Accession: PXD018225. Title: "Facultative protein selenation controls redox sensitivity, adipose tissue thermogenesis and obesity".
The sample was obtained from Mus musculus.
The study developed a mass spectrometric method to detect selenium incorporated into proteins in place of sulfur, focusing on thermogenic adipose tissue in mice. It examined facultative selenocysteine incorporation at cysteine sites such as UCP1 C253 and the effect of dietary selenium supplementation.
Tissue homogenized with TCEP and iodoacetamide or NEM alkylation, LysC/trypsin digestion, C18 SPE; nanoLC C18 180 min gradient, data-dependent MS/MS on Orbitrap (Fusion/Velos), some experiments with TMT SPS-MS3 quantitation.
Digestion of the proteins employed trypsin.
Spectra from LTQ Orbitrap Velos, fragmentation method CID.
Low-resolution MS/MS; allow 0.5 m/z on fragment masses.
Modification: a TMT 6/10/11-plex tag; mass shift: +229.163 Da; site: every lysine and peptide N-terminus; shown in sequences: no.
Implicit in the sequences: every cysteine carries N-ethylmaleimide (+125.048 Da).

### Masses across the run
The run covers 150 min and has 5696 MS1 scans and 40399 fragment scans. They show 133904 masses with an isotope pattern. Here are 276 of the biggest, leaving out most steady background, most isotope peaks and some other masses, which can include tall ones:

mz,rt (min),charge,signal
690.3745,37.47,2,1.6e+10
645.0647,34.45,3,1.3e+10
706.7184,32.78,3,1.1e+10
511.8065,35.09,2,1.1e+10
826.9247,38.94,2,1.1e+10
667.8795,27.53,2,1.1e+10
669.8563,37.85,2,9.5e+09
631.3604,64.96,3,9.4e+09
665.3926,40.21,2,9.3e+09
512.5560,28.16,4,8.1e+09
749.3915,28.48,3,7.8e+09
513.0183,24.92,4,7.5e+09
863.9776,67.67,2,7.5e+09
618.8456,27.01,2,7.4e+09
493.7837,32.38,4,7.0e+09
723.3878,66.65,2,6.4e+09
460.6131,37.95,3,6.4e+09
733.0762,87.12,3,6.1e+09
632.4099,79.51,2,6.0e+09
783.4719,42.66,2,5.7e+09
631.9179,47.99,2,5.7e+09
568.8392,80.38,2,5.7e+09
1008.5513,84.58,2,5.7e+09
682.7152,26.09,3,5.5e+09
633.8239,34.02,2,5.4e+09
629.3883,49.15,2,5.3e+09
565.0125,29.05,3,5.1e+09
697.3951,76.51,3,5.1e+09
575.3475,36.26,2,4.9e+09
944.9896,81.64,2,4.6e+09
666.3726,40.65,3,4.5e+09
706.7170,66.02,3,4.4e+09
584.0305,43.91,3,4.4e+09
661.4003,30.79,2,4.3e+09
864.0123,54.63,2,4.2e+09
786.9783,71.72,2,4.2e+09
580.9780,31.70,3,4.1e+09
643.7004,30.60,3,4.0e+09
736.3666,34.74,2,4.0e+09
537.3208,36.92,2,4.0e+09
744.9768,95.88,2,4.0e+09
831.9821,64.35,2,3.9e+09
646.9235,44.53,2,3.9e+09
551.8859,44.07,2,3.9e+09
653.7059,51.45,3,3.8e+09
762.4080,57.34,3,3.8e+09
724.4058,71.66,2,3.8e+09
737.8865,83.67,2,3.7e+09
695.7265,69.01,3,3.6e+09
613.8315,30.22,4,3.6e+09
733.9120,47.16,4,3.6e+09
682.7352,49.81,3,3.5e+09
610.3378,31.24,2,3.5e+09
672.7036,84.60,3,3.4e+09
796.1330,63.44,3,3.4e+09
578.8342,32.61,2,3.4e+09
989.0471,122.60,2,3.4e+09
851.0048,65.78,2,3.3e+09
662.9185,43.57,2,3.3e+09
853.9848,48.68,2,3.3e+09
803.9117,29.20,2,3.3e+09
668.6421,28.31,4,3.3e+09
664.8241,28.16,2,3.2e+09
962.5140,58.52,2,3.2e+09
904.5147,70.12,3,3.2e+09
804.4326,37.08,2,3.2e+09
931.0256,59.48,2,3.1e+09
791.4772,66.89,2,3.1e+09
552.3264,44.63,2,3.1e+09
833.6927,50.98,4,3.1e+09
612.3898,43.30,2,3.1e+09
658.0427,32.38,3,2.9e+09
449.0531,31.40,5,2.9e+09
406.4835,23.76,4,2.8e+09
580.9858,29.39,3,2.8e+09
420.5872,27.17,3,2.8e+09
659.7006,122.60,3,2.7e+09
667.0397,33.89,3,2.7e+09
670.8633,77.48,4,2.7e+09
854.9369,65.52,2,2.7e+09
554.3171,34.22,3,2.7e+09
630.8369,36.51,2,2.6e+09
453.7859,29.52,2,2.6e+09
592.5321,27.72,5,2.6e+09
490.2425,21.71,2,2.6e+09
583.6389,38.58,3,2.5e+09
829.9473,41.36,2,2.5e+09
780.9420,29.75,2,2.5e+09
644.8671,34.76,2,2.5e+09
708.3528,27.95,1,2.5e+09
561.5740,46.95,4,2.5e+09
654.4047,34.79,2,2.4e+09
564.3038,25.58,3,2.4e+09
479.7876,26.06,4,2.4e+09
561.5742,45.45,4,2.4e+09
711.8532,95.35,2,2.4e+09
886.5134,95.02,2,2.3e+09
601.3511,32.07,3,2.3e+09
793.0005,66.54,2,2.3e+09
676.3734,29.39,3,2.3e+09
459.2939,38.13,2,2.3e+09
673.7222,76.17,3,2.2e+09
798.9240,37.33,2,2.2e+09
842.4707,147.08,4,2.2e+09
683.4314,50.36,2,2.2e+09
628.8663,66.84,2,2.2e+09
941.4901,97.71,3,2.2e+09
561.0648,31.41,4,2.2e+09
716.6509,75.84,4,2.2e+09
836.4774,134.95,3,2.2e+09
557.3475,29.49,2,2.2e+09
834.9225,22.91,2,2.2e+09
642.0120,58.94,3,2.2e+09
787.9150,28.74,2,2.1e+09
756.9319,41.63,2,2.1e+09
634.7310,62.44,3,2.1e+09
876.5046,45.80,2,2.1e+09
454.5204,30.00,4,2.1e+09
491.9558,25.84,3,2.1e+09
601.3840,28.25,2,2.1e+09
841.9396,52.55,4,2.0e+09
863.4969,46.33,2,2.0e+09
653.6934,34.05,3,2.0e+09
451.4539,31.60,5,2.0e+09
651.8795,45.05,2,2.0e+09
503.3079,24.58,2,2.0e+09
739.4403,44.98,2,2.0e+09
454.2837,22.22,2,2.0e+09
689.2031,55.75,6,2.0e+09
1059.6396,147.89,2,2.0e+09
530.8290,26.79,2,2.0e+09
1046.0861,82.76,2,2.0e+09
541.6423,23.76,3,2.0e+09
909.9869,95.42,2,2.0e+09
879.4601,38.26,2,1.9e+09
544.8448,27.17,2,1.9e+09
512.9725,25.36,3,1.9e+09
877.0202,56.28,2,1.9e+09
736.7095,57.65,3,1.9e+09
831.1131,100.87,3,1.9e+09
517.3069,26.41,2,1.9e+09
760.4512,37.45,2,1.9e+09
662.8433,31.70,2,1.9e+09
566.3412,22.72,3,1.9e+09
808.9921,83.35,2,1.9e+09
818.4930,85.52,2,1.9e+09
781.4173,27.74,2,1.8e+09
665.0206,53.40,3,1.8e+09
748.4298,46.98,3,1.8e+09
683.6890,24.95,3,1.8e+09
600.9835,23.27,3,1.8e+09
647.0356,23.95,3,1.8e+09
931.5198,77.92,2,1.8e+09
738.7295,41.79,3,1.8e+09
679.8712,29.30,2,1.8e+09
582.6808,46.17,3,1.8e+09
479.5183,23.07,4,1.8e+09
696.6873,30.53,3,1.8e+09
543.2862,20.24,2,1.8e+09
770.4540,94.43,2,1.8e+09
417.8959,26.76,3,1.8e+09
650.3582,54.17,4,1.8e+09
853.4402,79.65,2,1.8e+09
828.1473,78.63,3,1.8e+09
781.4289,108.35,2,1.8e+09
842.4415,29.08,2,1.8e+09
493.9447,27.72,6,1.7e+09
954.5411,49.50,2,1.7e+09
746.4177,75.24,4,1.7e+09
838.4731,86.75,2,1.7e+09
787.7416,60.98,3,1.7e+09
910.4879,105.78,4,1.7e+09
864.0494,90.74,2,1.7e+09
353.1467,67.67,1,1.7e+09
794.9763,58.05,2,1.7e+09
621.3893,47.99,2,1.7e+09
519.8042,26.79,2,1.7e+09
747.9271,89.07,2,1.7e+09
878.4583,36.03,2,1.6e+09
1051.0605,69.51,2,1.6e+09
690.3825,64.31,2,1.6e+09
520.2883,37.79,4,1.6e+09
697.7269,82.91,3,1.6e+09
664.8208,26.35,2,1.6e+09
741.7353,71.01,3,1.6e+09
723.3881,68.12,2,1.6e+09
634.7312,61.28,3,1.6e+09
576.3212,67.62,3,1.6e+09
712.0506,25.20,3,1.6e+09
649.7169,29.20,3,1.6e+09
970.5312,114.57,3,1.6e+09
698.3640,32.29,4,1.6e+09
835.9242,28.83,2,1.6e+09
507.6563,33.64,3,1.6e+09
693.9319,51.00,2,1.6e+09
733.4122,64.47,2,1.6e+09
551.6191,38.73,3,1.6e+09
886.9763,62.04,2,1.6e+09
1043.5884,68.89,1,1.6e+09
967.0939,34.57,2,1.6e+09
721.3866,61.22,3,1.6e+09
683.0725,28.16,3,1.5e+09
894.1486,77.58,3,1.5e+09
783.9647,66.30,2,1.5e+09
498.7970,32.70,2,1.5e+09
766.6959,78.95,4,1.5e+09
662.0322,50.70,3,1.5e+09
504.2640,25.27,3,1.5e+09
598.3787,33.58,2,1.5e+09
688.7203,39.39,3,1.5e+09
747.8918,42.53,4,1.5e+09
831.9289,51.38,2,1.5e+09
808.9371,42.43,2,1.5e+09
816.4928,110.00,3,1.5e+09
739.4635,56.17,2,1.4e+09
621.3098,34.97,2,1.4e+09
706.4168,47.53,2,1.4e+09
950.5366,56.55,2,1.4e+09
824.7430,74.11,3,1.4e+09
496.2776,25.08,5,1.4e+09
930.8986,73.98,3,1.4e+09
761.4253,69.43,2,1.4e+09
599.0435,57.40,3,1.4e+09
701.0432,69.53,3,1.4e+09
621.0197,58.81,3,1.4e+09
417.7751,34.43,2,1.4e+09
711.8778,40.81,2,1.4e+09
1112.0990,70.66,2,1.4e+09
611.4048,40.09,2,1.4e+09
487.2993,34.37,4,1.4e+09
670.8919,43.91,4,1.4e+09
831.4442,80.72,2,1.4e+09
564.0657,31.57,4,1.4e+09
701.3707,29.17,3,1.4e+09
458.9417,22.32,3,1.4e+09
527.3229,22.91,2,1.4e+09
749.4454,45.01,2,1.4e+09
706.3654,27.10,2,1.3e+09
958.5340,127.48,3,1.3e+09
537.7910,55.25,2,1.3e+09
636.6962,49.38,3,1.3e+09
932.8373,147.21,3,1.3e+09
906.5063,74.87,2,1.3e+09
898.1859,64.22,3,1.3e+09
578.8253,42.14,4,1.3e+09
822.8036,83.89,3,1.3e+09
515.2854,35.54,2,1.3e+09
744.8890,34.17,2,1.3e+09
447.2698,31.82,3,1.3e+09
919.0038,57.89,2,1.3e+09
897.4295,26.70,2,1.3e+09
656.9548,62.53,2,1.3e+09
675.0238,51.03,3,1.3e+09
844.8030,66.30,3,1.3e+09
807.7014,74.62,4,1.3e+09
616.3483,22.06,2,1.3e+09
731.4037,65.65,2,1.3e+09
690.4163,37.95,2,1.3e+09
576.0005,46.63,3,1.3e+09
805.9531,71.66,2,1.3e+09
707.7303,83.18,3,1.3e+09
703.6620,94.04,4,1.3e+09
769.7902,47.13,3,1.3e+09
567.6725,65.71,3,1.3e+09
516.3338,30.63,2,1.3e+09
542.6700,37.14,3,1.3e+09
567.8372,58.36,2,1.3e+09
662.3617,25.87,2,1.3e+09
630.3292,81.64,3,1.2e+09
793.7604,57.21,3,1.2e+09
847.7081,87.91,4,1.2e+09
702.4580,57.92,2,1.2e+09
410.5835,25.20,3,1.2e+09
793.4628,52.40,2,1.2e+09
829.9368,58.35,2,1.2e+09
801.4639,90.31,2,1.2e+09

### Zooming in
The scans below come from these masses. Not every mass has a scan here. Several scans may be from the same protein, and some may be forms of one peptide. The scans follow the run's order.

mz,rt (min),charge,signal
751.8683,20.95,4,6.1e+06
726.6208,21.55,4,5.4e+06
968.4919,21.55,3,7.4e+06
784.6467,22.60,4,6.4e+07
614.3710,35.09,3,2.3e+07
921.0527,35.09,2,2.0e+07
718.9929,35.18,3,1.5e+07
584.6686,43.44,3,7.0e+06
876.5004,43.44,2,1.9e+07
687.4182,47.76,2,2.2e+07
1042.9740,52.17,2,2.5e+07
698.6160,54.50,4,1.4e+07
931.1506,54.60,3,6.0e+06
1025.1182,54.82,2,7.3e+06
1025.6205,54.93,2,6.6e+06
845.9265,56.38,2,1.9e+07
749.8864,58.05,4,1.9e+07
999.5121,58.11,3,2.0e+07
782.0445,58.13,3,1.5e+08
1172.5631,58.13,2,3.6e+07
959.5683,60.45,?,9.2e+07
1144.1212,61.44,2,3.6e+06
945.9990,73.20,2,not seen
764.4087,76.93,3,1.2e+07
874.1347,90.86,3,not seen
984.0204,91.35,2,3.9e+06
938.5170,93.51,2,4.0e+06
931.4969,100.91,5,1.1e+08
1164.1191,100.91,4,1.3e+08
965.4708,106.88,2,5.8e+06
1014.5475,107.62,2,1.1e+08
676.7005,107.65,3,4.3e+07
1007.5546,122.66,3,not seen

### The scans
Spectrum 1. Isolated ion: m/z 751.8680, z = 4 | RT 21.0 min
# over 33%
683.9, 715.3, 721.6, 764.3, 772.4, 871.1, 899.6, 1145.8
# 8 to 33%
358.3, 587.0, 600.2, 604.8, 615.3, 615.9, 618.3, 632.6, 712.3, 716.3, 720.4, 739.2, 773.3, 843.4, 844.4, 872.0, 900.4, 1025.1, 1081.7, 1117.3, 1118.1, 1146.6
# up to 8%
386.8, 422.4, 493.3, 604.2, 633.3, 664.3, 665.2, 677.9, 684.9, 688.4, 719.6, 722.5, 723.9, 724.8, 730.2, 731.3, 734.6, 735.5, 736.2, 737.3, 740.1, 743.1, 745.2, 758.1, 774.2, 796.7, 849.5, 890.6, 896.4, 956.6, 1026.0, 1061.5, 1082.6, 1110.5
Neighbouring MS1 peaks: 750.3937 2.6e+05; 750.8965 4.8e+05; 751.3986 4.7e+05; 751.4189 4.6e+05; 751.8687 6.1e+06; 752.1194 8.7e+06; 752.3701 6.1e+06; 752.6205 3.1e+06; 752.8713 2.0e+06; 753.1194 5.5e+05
Top candidate: QGPSGSSGERGPP[Oxidation]GPM[Oxidation]GPPGLAGPP[Oxidation]GESGR
Estimated confidence: unlikely
Competing matches: QGPSGSSGERGPP[Oxidation]GP[Oxidation]MGPPGLAGPP[Oxidation]GESGR (unlikely)
Fragment assignments (top candidate):
1145.8	b23^2
715.3	y7
772.4	y8
899.6	b17^2
871.1	b16^2
843.4	y9
1117.3	b22^2
358.3	b1
720.4	b13^2
1081.7	b21^2
1025.1	b20^2
716.3	y7+i
773.3	y8+i
587.0	b10^2
844.4	y9+i
615.3	b11^2
600.2	y6-18
618.3	y6
1110.5	y12
956.6	y10

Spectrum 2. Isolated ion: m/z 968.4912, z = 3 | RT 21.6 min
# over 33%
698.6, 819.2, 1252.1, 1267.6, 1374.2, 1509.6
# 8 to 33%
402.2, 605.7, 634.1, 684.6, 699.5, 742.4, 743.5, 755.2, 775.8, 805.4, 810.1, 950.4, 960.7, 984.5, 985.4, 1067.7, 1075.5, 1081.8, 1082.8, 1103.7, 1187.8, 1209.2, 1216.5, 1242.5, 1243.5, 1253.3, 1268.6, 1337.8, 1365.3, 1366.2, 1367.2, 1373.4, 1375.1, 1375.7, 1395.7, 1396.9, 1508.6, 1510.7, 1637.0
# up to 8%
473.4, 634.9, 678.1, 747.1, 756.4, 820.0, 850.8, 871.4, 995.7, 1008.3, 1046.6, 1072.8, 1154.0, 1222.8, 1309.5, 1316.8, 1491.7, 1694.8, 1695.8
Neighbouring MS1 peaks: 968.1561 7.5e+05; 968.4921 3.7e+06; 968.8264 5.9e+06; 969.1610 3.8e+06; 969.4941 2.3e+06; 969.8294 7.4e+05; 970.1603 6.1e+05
Top candidate: GDAGPAGPKGEPGSPGENGAPGQMGPR
Estimated confidence: confident
Competing matches: none
Fragment assignments:
698.6	b11^2
1252.1	y25^2
819.2	b14^2
1267.6	y13
1508.6	y16
742.4	y7
1081.8	b20^2
755.2	y16^2
402.2	b2
1268.6	y13+i
1075.5	y20^2
1103.7	y21^2
810.1	b14-18^2
1395.7	b11
634.1	b10^2 or y13^2
1187.8	y23^2
743.5	y7+i
775.8	b13^2
1216.5	y24^2
960.7	b17^2
1396.9	b11+i
1365.3	b26^2
605.7	b9^2
984.5	y10
1637.0	b14
1694.8	y18
1695.8	y18+i
1491.7	y16-17
678.1	y14^2
747.1	b12^2
1222.8	b23^2
473.4	b3
1072.8	b20-18^2
1316.8	b25^2

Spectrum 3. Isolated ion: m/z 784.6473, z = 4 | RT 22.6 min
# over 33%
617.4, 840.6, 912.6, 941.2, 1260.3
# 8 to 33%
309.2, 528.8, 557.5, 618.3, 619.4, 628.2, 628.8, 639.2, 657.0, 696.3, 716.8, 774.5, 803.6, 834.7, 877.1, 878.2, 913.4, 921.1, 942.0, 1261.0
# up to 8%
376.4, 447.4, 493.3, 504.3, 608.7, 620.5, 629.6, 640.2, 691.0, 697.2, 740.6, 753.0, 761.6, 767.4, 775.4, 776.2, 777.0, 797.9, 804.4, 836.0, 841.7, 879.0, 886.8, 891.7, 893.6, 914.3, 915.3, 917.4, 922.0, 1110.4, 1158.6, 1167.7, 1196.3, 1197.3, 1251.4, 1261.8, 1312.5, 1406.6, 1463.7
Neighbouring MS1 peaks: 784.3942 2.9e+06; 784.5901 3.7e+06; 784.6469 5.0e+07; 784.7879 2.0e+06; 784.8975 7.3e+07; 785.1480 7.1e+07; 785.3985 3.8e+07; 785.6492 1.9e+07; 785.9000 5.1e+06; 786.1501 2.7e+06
Top candidate: GAP[Oxidation]GDRGEAGPP[Oxidation]GPAGFAGPP[Oxidation]GADGQP[Oxidation]GAK
Estimated confidence: likely
Competing matches: none
Fragment assignments:
941.2	b19^2
1260.3	b26^2
617.4	y4
912.6	b18^2
877.1	b17^2
309.2	y4^2
628.2	y11^2
618.3	y4+i
803.6	b16^2
557.5	b10^2
657.0	y12^2
528.8	b9^2
1196.3	b25^2
917.4	y7
504.3	y3
1167.7	b24^2
691.0	b13^2
376.4	y1
493.3	b8^2
447.4	y2
1158.6	y10
1312.5	y12

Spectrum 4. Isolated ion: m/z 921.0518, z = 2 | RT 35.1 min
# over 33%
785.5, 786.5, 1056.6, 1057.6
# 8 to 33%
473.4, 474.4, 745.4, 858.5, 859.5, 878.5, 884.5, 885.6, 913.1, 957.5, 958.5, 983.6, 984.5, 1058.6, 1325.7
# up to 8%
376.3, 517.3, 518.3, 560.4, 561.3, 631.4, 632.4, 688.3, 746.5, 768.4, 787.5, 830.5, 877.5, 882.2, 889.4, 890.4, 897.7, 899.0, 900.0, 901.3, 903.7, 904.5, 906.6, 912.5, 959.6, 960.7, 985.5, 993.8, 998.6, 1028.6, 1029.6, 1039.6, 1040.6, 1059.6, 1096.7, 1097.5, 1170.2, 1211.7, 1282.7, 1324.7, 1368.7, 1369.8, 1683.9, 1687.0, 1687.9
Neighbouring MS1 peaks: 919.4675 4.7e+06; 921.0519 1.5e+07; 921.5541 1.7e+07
Top candidate: STVNNIVVPQSPK
Estimated confidence: confident
Competing matches: none
Fragment assignments:
785.5	y5
1056.6	b8
957.5	b7
858.5	b6
884.5	y6
473.4	y2
745.4	b5
983.6	y7
560.4	y3
1096.7	y8
830.5	a6
1039.6	b8-17
517.3	b3
1368.7	b11
376.3	y1
688.3	y4
1028.6	a8
1040.6	b8-17+i
1097.5	y8+i
768.4	y5-17
631.4	b4
1324.7	y10

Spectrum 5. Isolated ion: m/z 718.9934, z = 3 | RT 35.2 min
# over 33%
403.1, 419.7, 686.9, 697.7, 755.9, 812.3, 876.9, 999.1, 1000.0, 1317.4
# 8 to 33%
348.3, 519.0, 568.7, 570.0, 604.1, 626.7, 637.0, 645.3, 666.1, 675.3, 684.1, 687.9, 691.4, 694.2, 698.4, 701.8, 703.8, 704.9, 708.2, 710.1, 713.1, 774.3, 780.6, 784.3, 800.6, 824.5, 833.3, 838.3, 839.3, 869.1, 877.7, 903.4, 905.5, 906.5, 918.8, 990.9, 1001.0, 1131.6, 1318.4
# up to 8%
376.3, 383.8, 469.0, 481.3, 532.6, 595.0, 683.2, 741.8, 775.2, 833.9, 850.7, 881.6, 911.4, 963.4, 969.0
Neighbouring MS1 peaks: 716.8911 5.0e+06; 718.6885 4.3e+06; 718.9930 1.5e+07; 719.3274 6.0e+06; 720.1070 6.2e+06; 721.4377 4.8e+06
Top candidate: HRAEDWCEELECR
Estimated confidence: confident
Competing matches: none
Fragment assignments:
876.9	b11^2
419.7	b5^2
1317.4	y8
812.3	b10^2
755.9	b9^2
403.1	y2
645.3	y4
691.4	b8^2
838.3	b5
1318.4	y8+i
713.1	precursor-18^3
774.3	y5
1131.6	y7
626.7	b7^2
903.4	y6
990.9	b12^2

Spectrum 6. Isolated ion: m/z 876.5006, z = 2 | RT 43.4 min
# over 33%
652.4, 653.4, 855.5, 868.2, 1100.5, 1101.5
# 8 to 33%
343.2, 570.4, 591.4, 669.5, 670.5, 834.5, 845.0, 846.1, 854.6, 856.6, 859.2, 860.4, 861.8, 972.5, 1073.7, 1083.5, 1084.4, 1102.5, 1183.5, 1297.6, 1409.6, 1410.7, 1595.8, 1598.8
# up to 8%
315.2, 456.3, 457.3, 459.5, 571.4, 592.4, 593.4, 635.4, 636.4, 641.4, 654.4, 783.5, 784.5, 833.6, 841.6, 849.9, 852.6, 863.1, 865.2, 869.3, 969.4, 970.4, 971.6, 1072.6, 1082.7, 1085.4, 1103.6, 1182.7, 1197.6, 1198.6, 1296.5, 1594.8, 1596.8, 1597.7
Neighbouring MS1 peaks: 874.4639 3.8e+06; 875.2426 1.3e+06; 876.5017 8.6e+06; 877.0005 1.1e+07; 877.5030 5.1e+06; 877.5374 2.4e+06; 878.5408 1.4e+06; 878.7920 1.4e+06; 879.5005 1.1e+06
Top candidate: LLNVNTSEPPPVSR
Estimated confidence: confident
Competing matches: none
Fragment assignments:
652.4	y6
1100.5	b8
1083.5	y10
570.4	b3
343.2	b1
1409.6	y13
669.5	b4
783.5	b5
635.4	y6-17
571.4	b3+i
971.6	b7
1296.5	y12
1082.7	b8-18
1072.6	a8
456.3	b2
1197.6	b9
969.4	y9
1198.6	b9+i
315.2	a1
641.4	a4
1182.7	y11
784.5	b5+i

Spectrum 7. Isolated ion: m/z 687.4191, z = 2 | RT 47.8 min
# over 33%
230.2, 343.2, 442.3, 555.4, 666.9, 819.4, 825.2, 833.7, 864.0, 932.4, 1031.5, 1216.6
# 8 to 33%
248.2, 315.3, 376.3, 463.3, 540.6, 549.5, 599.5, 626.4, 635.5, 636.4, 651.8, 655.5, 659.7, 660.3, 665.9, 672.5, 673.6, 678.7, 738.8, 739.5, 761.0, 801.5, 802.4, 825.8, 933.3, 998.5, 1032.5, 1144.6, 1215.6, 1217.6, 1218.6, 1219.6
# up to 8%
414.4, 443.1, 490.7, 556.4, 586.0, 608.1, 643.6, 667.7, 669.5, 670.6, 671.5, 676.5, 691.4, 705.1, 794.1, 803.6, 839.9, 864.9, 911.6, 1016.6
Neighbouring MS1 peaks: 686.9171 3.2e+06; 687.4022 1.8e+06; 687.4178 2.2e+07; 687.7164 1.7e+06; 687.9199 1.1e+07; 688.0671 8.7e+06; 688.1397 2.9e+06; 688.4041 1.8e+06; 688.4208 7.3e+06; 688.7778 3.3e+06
Top candidate: IVIQCSK
Estimated confidence: confident
Competing matches: none
Fragment assignments:
1031.5	y6
932.4	y5
442.3	b2
819.4	y4
343.2	b1
555.4	b3
678.7	precursor-18^2
315.3	a1
802.4	y4-17
933.3	y5+i
1032.5	y6+i
376.3	y1
655.5	a4
801.5	y4-18
463.3	y2
998.5	b6
691.4	y3
911.6	b5
414.4	a2
556.4	b3+i
443.1	b2+i

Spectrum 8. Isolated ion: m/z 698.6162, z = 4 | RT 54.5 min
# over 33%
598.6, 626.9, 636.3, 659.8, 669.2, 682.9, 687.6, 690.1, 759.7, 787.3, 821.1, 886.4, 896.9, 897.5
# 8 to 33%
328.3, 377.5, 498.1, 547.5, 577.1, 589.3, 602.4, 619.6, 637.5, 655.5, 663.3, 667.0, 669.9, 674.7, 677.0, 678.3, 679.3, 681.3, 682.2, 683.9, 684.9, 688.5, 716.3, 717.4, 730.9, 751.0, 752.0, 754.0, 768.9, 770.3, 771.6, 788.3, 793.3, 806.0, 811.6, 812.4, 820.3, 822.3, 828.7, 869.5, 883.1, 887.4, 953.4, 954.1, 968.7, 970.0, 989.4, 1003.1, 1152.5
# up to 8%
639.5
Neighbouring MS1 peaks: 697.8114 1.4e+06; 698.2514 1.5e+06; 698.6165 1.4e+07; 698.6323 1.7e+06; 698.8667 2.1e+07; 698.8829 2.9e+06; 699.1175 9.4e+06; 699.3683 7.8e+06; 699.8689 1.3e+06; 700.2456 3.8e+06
Top candidate: CVSTPFYPHIVGHLVANNQQGR
Estimated confidence: confident
Competing matches: none
Fragment assignments:
636.3	b14^3
598.6	b13^3
669.2	b15^3
787.3	y7
896.9	b13^2
886.4	y8
788.3	y7+i
716.3	y6
547.5	y15^3
730.9	b17^3
1152.5	b7 or b18^2
1003.1	b15^2
770.3	y7-17
887.4	y8+i
869.5	y8-17
828.7	b12^2
602.4	y5
953.4	b14^2
989.4	b6
717.4	y6+i

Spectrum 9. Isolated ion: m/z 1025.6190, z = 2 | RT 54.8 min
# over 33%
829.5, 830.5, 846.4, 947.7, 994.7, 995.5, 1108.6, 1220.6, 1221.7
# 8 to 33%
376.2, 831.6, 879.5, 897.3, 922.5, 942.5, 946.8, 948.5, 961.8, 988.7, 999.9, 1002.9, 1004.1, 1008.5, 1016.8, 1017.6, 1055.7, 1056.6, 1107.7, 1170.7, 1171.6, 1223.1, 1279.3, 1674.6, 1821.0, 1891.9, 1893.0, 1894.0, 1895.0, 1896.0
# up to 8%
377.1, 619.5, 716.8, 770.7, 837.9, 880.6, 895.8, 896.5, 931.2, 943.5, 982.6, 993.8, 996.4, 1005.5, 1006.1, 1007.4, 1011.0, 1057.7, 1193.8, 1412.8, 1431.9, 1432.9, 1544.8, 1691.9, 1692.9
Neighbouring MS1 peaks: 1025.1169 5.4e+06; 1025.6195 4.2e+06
Top candidate: EYKDIIPNIEK isolated at M+1
Estimated confidence: confident
Competing matches: none
Fragment assignments:
829.5	y5
994.7	b4
830.5	y5+i
1220.6	b6
995.5	b4+i
846.4	y10^2
1055.7	y7
1107.7	b5
1056.6	y7+i
376.2	y1
942.5	y6
879.5	b3
1170.7	y8
943.5	y6+i
1432.9	b8+i
1431.9	b8
1544.8	b9

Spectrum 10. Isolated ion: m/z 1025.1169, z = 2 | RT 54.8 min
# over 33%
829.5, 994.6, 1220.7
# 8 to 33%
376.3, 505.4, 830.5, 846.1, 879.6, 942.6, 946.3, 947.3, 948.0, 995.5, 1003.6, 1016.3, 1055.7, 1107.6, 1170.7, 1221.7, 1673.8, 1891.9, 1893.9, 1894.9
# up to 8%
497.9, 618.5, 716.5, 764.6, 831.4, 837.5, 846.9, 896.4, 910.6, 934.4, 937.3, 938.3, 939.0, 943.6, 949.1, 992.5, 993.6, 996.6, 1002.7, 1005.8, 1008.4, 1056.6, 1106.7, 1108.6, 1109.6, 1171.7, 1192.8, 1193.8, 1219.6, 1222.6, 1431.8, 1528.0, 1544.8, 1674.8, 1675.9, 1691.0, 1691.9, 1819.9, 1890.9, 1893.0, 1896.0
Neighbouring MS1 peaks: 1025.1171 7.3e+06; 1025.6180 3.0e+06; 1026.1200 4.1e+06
Top candidate: EYKDIIPNIEK
Estimated confidence: confident
Competing matches: none
Fragment assignments:
829.5	y5
1220.7	b6
994.6	b4
1107.6	b5
1055.7	y7
846.1	y10^2
830.5	y5+i
1016.3	precursor-18^2
1673.8	b10
942.6	y6
1221.7	b6+i
376.3	y1
1170.7	y8
995.5	b4+i
879.6	b3
505.4	y2
1108.6	b5+i
1192.8	a6
1056.6	y7+i
1544.8	b9
1431.8	b8
1691.9	y10+i
1691.0	y10
618.5	y3
943.6	y6+i
1674.8	b10+i
1171.7	y8+i

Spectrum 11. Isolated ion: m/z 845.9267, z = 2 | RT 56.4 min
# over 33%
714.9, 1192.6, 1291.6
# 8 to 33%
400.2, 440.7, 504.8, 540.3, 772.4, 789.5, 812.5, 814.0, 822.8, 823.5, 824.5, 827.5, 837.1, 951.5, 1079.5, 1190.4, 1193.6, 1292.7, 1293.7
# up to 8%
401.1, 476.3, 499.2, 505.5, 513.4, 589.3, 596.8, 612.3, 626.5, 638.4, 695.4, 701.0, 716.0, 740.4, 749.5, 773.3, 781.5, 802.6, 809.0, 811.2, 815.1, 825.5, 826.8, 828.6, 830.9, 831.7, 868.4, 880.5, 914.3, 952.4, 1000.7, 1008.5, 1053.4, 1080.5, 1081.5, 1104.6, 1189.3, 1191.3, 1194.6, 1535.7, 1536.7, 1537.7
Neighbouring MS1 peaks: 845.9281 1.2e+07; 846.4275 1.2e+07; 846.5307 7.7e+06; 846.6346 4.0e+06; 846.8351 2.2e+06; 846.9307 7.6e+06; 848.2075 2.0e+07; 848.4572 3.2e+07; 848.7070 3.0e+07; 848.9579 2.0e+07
Top candidate: GFGFGQGAGALVHS[Formyl]E
Estimated confidence: probable
Competing matches: none
Fragment assignments:
1291.6	b12
1192.6	b11
714.9	b13^2
400.2	y3
1079.5	b10
772.4	b14^2
823.5	b6
1292.7	b12+i
951.5	b8
824.5	b6+i
837.1	precursor-18^2
1193.6	b11+i
499.2	y4
1080.5	b10+i
868.4	y9
1008.5	b9
638.4	b4
612.3	y5
740.4	y7
1053.4	y11
880.5	b7
952.4	b8+i
401.1	y3+i
695.4	b5

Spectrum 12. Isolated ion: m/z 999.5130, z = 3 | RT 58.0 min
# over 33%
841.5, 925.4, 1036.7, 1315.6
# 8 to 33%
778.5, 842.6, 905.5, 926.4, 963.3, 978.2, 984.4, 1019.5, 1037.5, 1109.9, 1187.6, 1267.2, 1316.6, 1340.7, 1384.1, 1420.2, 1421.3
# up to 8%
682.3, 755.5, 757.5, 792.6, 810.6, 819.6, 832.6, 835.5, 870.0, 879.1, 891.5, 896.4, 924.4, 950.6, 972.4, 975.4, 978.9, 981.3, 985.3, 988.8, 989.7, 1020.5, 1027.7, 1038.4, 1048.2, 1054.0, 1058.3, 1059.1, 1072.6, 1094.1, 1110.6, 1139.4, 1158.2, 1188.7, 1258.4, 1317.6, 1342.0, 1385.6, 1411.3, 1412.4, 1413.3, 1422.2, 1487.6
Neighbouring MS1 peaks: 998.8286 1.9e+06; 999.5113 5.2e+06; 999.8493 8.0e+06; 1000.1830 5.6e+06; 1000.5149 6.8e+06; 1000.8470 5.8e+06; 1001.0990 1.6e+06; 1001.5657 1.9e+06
Top candidate: SFSMQDLTTIRGDGAPAPSGPPPPGTGR
Estimated confidence: confident
Competing matches: none
Fragment assignments:
841.5	b13^2
1315.6	y15
1036.7	y22^2
925.4	b6
1316.6	y15+i
1340.7	y27^2
1187.6	y13
1267.2	y26^2
905.5	b15^2 or y10-17
926.4	b6+i
1109.9	b20^2
778.5	y8
1019.5	y11
1158.2	y24^2
1188.7	y13+i
1487.6	y17
1094.1	y23^2
835.5	y9
879.1	y19^2
682.3	b4

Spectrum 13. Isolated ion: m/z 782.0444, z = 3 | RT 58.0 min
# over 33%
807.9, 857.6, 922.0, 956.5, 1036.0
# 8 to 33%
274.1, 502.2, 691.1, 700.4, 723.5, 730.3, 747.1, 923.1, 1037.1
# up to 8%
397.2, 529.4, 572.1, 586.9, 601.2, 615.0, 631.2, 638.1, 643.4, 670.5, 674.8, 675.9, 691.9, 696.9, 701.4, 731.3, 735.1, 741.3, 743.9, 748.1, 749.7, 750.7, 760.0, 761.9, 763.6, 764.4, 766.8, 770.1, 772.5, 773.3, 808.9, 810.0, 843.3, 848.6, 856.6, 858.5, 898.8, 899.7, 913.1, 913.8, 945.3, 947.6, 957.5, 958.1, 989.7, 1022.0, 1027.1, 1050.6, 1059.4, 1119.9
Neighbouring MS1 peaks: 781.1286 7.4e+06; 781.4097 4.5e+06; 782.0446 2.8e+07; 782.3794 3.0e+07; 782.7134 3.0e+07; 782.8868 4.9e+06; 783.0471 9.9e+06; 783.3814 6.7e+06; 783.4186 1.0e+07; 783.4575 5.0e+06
Top candidate: HPHDIIDDINSGAVECPAS
Estimated confidence: confident
Competing matches: none
Fragment assignments:
1036.0	b16^2
922.0	b15^2
857.6	b14^2
807.9	b13^2
747.1	b18^3
691.1	b16^3 or b10-18^2
502.2	y4
700.4	b10^2
723.5	b17^3
730.3	y6
274.1	y3
643.4	b9^2
631.2	y5
743.9	b11^2
945.3	y9
772.5	b12^2
529.4	b7^2
731.3	y6+i
1059.4	y10

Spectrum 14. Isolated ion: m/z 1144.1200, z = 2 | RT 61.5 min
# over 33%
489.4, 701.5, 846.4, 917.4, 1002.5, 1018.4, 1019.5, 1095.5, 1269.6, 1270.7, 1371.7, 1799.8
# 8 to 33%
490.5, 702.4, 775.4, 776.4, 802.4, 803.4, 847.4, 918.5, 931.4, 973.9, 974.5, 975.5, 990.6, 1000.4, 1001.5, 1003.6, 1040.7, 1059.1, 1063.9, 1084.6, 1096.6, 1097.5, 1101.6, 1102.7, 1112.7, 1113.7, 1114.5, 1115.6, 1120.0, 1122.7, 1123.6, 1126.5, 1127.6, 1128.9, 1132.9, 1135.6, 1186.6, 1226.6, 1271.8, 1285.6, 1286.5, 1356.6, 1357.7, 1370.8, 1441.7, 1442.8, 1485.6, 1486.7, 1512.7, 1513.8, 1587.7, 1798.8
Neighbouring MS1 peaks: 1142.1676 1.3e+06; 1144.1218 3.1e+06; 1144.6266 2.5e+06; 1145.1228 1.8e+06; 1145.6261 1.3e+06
Top candidate: TEWEAATPAVAETPDIK
Estimated confidence: confident
Competing matches: none
Fragment assignments:
1018.4	b7
1269.6	y10
701.5	y4
917.4	b6
489.4	y2
1002.5	y7
846.4	b5
775.4	b4
918.5	b6+i
802.4	y5
1101.6	y8
1370.8	y11
847.4	b5+i
1285.6	b10
1000.4	b7-18
931.4	y6
702.4	y4+i
776.4	b4+i
1485.6	b12
803.4	y5+i
1798.8	b15
1102.7	y8+i
1186.6	b9
490.5	y2+i
1441.7	y12
1356.6	b11
1084.6	y8-17

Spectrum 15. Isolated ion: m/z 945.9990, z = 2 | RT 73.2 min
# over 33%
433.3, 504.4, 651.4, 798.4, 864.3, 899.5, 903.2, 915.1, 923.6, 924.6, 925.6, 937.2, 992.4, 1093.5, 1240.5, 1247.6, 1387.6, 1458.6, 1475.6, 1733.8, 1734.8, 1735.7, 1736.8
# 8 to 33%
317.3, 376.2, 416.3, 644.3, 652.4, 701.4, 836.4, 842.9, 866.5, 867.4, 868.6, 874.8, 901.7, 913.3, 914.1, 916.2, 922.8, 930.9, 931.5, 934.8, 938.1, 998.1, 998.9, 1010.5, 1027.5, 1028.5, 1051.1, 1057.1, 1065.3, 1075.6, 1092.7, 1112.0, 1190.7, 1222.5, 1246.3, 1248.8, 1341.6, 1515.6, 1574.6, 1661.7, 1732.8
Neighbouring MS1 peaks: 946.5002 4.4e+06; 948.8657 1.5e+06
Top candidate: SVCGYQTFFAGK
Estimated confidence: confident
Competing matches: none
Fragment assignments:
937.2	precursor-18^2
899.5	y6
992.4	b6
1475.6	y10
1458.6	b10
864.3	b5
1387.6	b9
651.4	y4
1247.6	y9
1240.5	b8
433.3	y2
798.4	y5
1093.5	b7
504.4	y3
1027.5	y7
1574.6	y11
644.3	b3
836.4	a5
701.4	b4
376.2	y1
1248.8	y9+i
416.3	b2
1010.5	y7-17
1515.6	b11
1190.7	y8
652.4	y4+i
317.3	b1
1222.5	b8-18
1028.5	y7+i

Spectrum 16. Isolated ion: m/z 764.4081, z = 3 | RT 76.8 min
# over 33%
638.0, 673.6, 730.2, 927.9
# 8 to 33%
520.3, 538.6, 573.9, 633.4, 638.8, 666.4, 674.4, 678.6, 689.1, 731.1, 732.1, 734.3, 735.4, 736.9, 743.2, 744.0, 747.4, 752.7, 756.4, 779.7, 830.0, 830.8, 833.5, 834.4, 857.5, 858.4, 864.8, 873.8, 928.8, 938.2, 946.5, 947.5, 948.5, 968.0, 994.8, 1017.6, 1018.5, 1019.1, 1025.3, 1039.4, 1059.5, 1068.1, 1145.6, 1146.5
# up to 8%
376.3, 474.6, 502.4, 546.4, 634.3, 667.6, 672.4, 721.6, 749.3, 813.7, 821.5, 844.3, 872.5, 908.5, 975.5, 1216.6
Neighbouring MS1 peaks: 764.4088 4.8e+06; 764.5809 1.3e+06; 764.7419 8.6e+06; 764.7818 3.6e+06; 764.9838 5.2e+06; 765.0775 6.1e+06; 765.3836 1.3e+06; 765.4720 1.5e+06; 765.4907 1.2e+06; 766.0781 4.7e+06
Top candidate: CHAPLAQAQALVTSELER
Estimated confidence: confident
Competing matches: none
Fragment assignments:
673.6	b10^2
730.2	b11^2
638.0	b9^2
830.0	b13^2
779.7	b12^2
946.5	y8
833.5	y7
734.3	y6
633.4	y5
994.8	b16^2
1017.6	y9
1059.5	b17^2
666.4	b3
1146.5	b8
1145.6	y10
938.2	b15^2
873.8	b14^2
813.7	y15^2
634.3	y5+i
908.5	y17-18^2
546.4	y4
667.6	b3+i
1216.6	y11

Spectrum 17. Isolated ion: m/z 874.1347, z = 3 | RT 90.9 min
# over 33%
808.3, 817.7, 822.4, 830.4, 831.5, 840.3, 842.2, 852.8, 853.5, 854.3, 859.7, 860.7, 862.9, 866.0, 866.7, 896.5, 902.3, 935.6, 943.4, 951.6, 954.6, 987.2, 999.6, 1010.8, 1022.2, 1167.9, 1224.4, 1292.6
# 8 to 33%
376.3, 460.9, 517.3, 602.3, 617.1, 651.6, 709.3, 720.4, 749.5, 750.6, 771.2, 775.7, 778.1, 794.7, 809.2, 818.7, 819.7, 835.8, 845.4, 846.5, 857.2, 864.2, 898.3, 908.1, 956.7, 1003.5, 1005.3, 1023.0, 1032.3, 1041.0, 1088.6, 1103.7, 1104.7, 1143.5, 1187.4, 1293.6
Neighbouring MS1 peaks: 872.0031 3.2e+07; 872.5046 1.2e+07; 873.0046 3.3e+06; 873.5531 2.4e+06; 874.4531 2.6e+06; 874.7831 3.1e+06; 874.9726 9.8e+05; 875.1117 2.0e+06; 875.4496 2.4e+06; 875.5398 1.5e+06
Top candidate: none found

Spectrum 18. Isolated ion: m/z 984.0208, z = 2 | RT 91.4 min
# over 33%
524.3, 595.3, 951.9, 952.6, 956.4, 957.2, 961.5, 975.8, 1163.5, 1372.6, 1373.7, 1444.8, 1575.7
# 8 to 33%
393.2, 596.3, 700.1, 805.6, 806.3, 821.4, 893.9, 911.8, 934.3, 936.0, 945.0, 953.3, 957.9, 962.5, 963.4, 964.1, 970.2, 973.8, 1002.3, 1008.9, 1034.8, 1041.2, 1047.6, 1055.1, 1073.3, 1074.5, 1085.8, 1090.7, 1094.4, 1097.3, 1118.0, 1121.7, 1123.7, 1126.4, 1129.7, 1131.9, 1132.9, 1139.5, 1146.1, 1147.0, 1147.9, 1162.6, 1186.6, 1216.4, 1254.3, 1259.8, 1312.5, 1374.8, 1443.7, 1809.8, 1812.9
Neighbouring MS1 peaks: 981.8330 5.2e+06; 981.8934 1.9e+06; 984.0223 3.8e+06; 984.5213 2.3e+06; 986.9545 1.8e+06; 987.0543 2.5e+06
Top candidate: YMAPEVLEGAINFQR
Estimated confidence: probable
Competing matches: none
Fragment assignments:
1372.6	y12
595.3	b3
524.3	b2
805.6	y7
821.4	b5
934.3	y8
1162.6	b8
393.2	b1
1047.6	y9
1443.7	y13

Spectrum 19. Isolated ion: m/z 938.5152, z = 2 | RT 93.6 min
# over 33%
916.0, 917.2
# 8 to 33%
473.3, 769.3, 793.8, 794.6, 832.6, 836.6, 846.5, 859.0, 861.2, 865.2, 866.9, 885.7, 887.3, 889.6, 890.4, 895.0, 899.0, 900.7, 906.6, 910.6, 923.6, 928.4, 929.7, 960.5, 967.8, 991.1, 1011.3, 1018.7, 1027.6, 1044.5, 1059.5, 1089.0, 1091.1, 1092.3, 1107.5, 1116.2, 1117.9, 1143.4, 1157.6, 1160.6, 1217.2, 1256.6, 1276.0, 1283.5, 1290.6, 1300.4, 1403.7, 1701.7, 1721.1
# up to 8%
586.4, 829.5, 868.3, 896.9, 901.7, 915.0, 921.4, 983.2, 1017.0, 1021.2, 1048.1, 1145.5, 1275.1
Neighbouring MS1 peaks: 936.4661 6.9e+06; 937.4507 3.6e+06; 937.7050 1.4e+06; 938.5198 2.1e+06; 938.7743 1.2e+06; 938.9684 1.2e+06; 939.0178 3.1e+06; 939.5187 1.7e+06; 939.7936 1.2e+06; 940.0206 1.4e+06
Top candidate: AGDLFVQFPPSELAR
Estimated confidence: confident
Competing matches: none
Fragment assignments:
916.0	y8
917.2	y8+i
1403.7	y12
473.3	b3
1107.5	b8
929.7	precursor-18^2
960.5	b7
1701.7	b14
769.3	y7
832.6	b6
1143.4	y10
1290.6	y11
1044.5	y9
586.4	b4

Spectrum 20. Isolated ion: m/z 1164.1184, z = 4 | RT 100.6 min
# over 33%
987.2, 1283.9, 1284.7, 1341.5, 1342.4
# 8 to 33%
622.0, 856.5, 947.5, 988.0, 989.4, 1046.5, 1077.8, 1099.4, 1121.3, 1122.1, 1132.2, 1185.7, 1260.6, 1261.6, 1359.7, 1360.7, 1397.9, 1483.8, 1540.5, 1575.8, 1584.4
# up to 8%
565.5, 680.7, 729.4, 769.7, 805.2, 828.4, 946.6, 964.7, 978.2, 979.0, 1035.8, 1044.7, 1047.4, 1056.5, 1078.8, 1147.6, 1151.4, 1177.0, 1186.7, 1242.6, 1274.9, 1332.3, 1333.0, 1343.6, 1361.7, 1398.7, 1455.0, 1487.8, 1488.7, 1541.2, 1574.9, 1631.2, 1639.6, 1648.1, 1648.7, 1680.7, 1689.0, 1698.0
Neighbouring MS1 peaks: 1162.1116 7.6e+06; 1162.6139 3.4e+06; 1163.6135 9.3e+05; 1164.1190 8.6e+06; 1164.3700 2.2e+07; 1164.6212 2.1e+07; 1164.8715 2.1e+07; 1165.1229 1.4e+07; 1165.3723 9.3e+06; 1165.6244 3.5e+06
Top candidate: SSIGQNMVTIVQSNGNLDPVESPEGYVAFSKPTEVSGK
Estimated confidence: confident
Competing matches: none
Fragment assignments:
1341.5	y21^2
1283.9	y20^2
987.2	b17^2
1121.3	y17^2
1260.6	b10
1077.8	y16^2
1397.9	y22^2
1359.7	b11
856.5	y20^3
1185.7	y18^2
1046.5	b8
1261.6	b10+i
1360.7	b11+i
989.4	y24^3
1132.2	y28^3
947.5	b7
1540.5	y25^2
1047.4	b8+i
946.6	y7
1648.1	y27^2
1147.6	b9
1487.8	b12
1488.7	b12+i
1455.0	y23^2
1574.9	b13
1242.6	b10-18

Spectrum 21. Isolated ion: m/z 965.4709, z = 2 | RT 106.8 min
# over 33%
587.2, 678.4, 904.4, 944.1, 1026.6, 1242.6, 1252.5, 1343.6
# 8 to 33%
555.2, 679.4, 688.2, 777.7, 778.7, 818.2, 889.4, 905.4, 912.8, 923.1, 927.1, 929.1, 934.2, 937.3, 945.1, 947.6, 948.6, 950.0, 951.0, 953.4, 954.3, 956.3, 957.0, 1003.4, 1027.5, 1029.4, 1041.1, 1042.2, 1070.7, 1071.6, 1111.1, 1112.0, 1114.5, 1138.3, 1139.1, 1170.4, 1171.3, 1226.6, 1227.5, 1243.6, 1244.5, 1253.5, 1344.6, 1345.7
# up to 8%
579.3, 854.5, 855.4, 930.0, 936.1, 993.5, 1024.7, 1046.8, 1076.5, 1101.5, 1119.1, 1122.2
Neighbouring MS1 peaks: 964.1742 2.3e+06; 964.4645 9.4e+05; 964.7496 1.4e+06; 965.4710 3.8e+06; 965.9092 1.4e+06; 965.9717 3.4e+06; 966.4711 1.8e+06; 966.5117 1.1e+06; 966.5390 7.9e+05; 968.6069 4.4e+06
Top candidate: YWVPEPLQTPGCAD
Estimated confidence: confident
Competing matches: none
Fragment assignments:
1343.6	b9
1026.6	y9
678.4	b3
587.2	y5
1252.5	y11
1242.6	b8
904.4	b5
1027.5	y9+i
688.2	y6
956.3	precursor-18^2
1114.5	b7
1344.6	b9+i
905.4	b5+i
1243.6	b8+i
1253.5	y11+i
679.4	b3+i
579.3	b2

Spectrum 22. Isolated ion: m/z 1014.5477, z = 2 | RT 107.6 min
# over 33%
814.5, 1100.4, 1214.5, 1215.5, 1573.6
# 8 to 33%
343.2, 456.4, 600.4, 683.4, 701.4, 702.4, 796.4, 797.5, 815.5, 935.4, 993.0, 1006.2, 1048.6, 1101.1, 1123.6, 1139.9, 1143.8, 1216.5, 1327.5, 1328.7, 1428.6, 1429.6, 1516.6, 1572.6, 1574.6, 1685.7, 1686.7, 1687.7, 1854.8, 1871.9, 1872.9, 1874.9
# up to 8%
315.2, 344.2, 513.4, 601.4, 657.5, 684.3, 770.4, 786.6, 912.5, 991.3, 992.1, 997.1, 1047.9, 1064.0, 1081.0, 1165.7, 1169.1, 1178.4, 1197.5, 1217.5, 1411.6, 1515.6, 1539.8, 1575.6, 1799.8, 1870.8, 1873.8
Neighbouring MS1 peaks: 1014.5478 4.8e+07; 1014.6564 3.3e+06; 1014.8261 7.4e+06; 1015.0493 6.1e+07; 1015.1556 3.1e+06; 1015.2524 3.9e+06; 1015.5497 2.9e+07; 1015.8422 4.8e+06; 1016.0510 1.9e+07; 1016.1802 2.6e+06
Top candidate: LLGSTIPLCSAQWER
Estimated confidence: probable
Competing matches: none
Fragment assignments:
1214.5	y9
1100.4	y8-17
814.5	b6
701.4	b5
796.4	b6-18
343.2	b1
456.4	b2
702.4	b5+i
797.5	b6-18+i
683.4	b5-18
600.4	b4
1685.7	y14
1572.6	y13
1327.5	y10
1428.6	y11
786.6	a6
513.4	b3
1197.5	y9-17
1515.6	y12
315.2	a1
1411.6	y11-17

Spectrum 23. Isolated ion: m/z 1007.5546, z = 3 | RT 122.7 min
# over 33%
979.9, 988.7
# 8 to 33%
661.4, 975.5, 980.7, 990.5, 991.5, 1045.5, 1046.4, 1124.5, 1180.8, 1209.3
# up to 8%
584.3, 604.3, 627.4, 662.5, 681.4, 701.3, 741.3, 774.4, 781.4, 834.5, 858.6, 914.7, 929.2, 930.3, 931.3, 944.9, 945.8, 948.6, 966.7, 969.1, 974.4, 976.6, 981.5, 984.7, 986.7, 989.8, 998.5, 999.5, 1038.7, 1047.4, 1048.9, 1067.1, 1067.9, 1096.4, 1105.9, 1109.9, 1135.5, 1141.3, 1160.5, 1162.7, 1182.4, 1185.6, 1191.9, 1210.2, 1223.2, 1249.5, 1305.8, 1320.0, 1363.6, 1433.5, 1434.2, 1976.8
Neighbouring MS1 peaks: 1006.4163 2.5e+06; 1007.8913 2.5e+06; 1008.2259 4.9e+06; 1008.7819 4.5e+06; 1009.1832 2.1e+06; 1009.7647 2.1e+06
Top candidate: MYYSGVDPTKDIFTGLIGPMK
Estimated confidence: confident
Competing matches: none
Fragment assignments:
988.7	y14^2 or b13^2
1045.5	b7 or y8
1180.8	b17^2
661.4	y4
1209.3	b18^2
858.6	b11^2
604.3	y3
930.3	b6
1305.8	y10
662.5	y4+i
931.3	b6+i

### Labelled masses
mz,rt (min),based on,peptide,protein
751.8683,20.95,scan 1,QGPSGSSGERGPP[Oxidation]GPM[Oxidation]GPPGLAGPP[Oxidation]GESGR (only a guess),"Col1a1, if the peptide is right"
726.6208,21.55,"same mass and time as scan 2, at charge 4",GDAGPAGPKGEPGSPGENGAPGQMGPR,Col1a1
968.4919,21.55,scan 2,GDAGPAGPKGEPGSPGENGAPGQMGPR,Col1a1
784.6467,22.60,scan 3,GAP[Oxidation]GDRGEAGPP[Oxidation]GPAGFAGPP[Oxidation]GADGQP[Oxidation]GAK (uncertain),"Col1a1, if the peptide is right"
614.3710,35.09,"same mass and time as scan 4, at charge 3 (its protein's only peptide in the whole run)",STVNNIVVPQSPK,Tfpi (rests on one peptide)
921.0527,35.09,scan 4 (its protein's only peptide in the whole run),STVNNIVVPQSPK,Tfpi (rests on one peptide)
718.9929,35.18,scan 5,HRAEDWCEELECR,Nbas
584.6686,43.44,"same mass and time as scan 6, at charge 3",LLNVNTSEPPPVSR,Tbc1d20
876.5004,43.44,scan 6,LLNVNTSEPPPVSR,Tbc1d20
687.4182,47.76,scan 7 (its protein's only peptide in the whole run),IVIQCSK,Vps35l (rests on one peptide)
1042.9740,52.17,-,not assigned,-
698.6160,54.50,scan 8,CVSTPFYPHIVGHLVANNQQGR,Nbas
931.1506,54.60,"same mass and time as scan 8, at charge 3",CVSTPFYPHIVGHLVANNQQGR,Nbas
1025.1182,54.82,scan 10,EYKDIIPNIEK,Mrps15
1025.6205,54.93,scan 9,EYKDIIPNIEK isolated at M+1,Mrps15
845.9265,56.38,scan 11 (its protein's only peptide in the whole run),GFGFGQGAGALVHS[Formyl]E,Csrp1 (rests on one peptide)
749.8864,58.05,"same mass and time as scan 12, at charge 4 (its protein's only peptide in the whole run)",SFSMQDLTTIRGDGAPAPSGPPPPGTGR,Reep1 (rests on one peptide)
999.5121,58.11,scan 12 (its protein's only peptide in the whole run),SFSMQDLTTIRGDGAPAPSGPPPPGTGR,Reep1 (rests on one peptide)
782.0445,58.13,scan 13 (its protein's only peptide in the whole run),HPHDIIDDINSGAVECPAS,Rpl12 (rests on one peptide)
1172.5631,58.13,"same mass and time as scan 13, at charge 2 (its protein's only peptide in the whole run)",HPHDIIDDINSGAVECPAS,Rpl12 (rests on one peptide)
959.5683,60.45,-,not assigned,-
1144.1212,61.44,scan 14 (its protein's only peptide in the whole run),TEWEAATPAVAETPDIK,Rps5 (rests on one peptide)
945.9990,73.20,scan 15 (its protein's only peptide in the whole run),SVCGYQTFFAGK,Gns (rests on one peptide)
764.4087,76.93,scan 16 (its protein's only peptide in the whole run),CHAPLAQAQALVTSELER,Fam136a (rests on one peptide)
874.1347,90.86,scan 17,not assigned,-
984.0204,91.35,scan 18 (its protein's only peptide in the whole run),YMAPEVLEGAINFQR,Acvr2b (or a close relative) (rests on one peptide)
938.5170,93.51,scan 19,AGDLFVQFPPSELAR,Tbc1d20
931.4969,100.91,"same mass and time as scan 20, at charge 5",SSIGQNMVTIVQSNGNLDPVESPEGYVAFSKPTEVSGK,Tfrc
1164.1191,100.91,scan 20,SSIGQNMVTIVQSNGNLDPVESPEGYVAFSKPTEVSGK,Tfrc
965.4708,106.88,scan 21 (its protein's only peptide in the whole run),YWVPEPLQTPGCAD,Mpv17l2 (rests on one peptide)
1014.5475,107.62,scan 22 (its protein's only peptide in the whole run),LLGSTIPLCSAQWER,Cpt1a (rests on one peptide)
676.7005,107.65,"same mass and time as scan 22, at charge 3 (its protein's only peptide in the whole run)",LLGSTIPLCSAQWER,Cpt1a (rests on one peptide)
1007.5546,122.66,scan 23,MYYSGVDPTKDIFTGLIGPMK,Cp

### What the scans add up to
- Scans 5 and 8: 2 peptides of Neuroblastoma amplified sequence (Nbas, E9Q411). These scans cover residues 795-807 and 2288-2309 of its 2356 residues.
- Scans 6 and 19: 2 peptides of TBC1 domain family member 20 (Tbc1d20, Q9D9I4). These scans cover residues 72-85 and 294-308 of its 402 residues.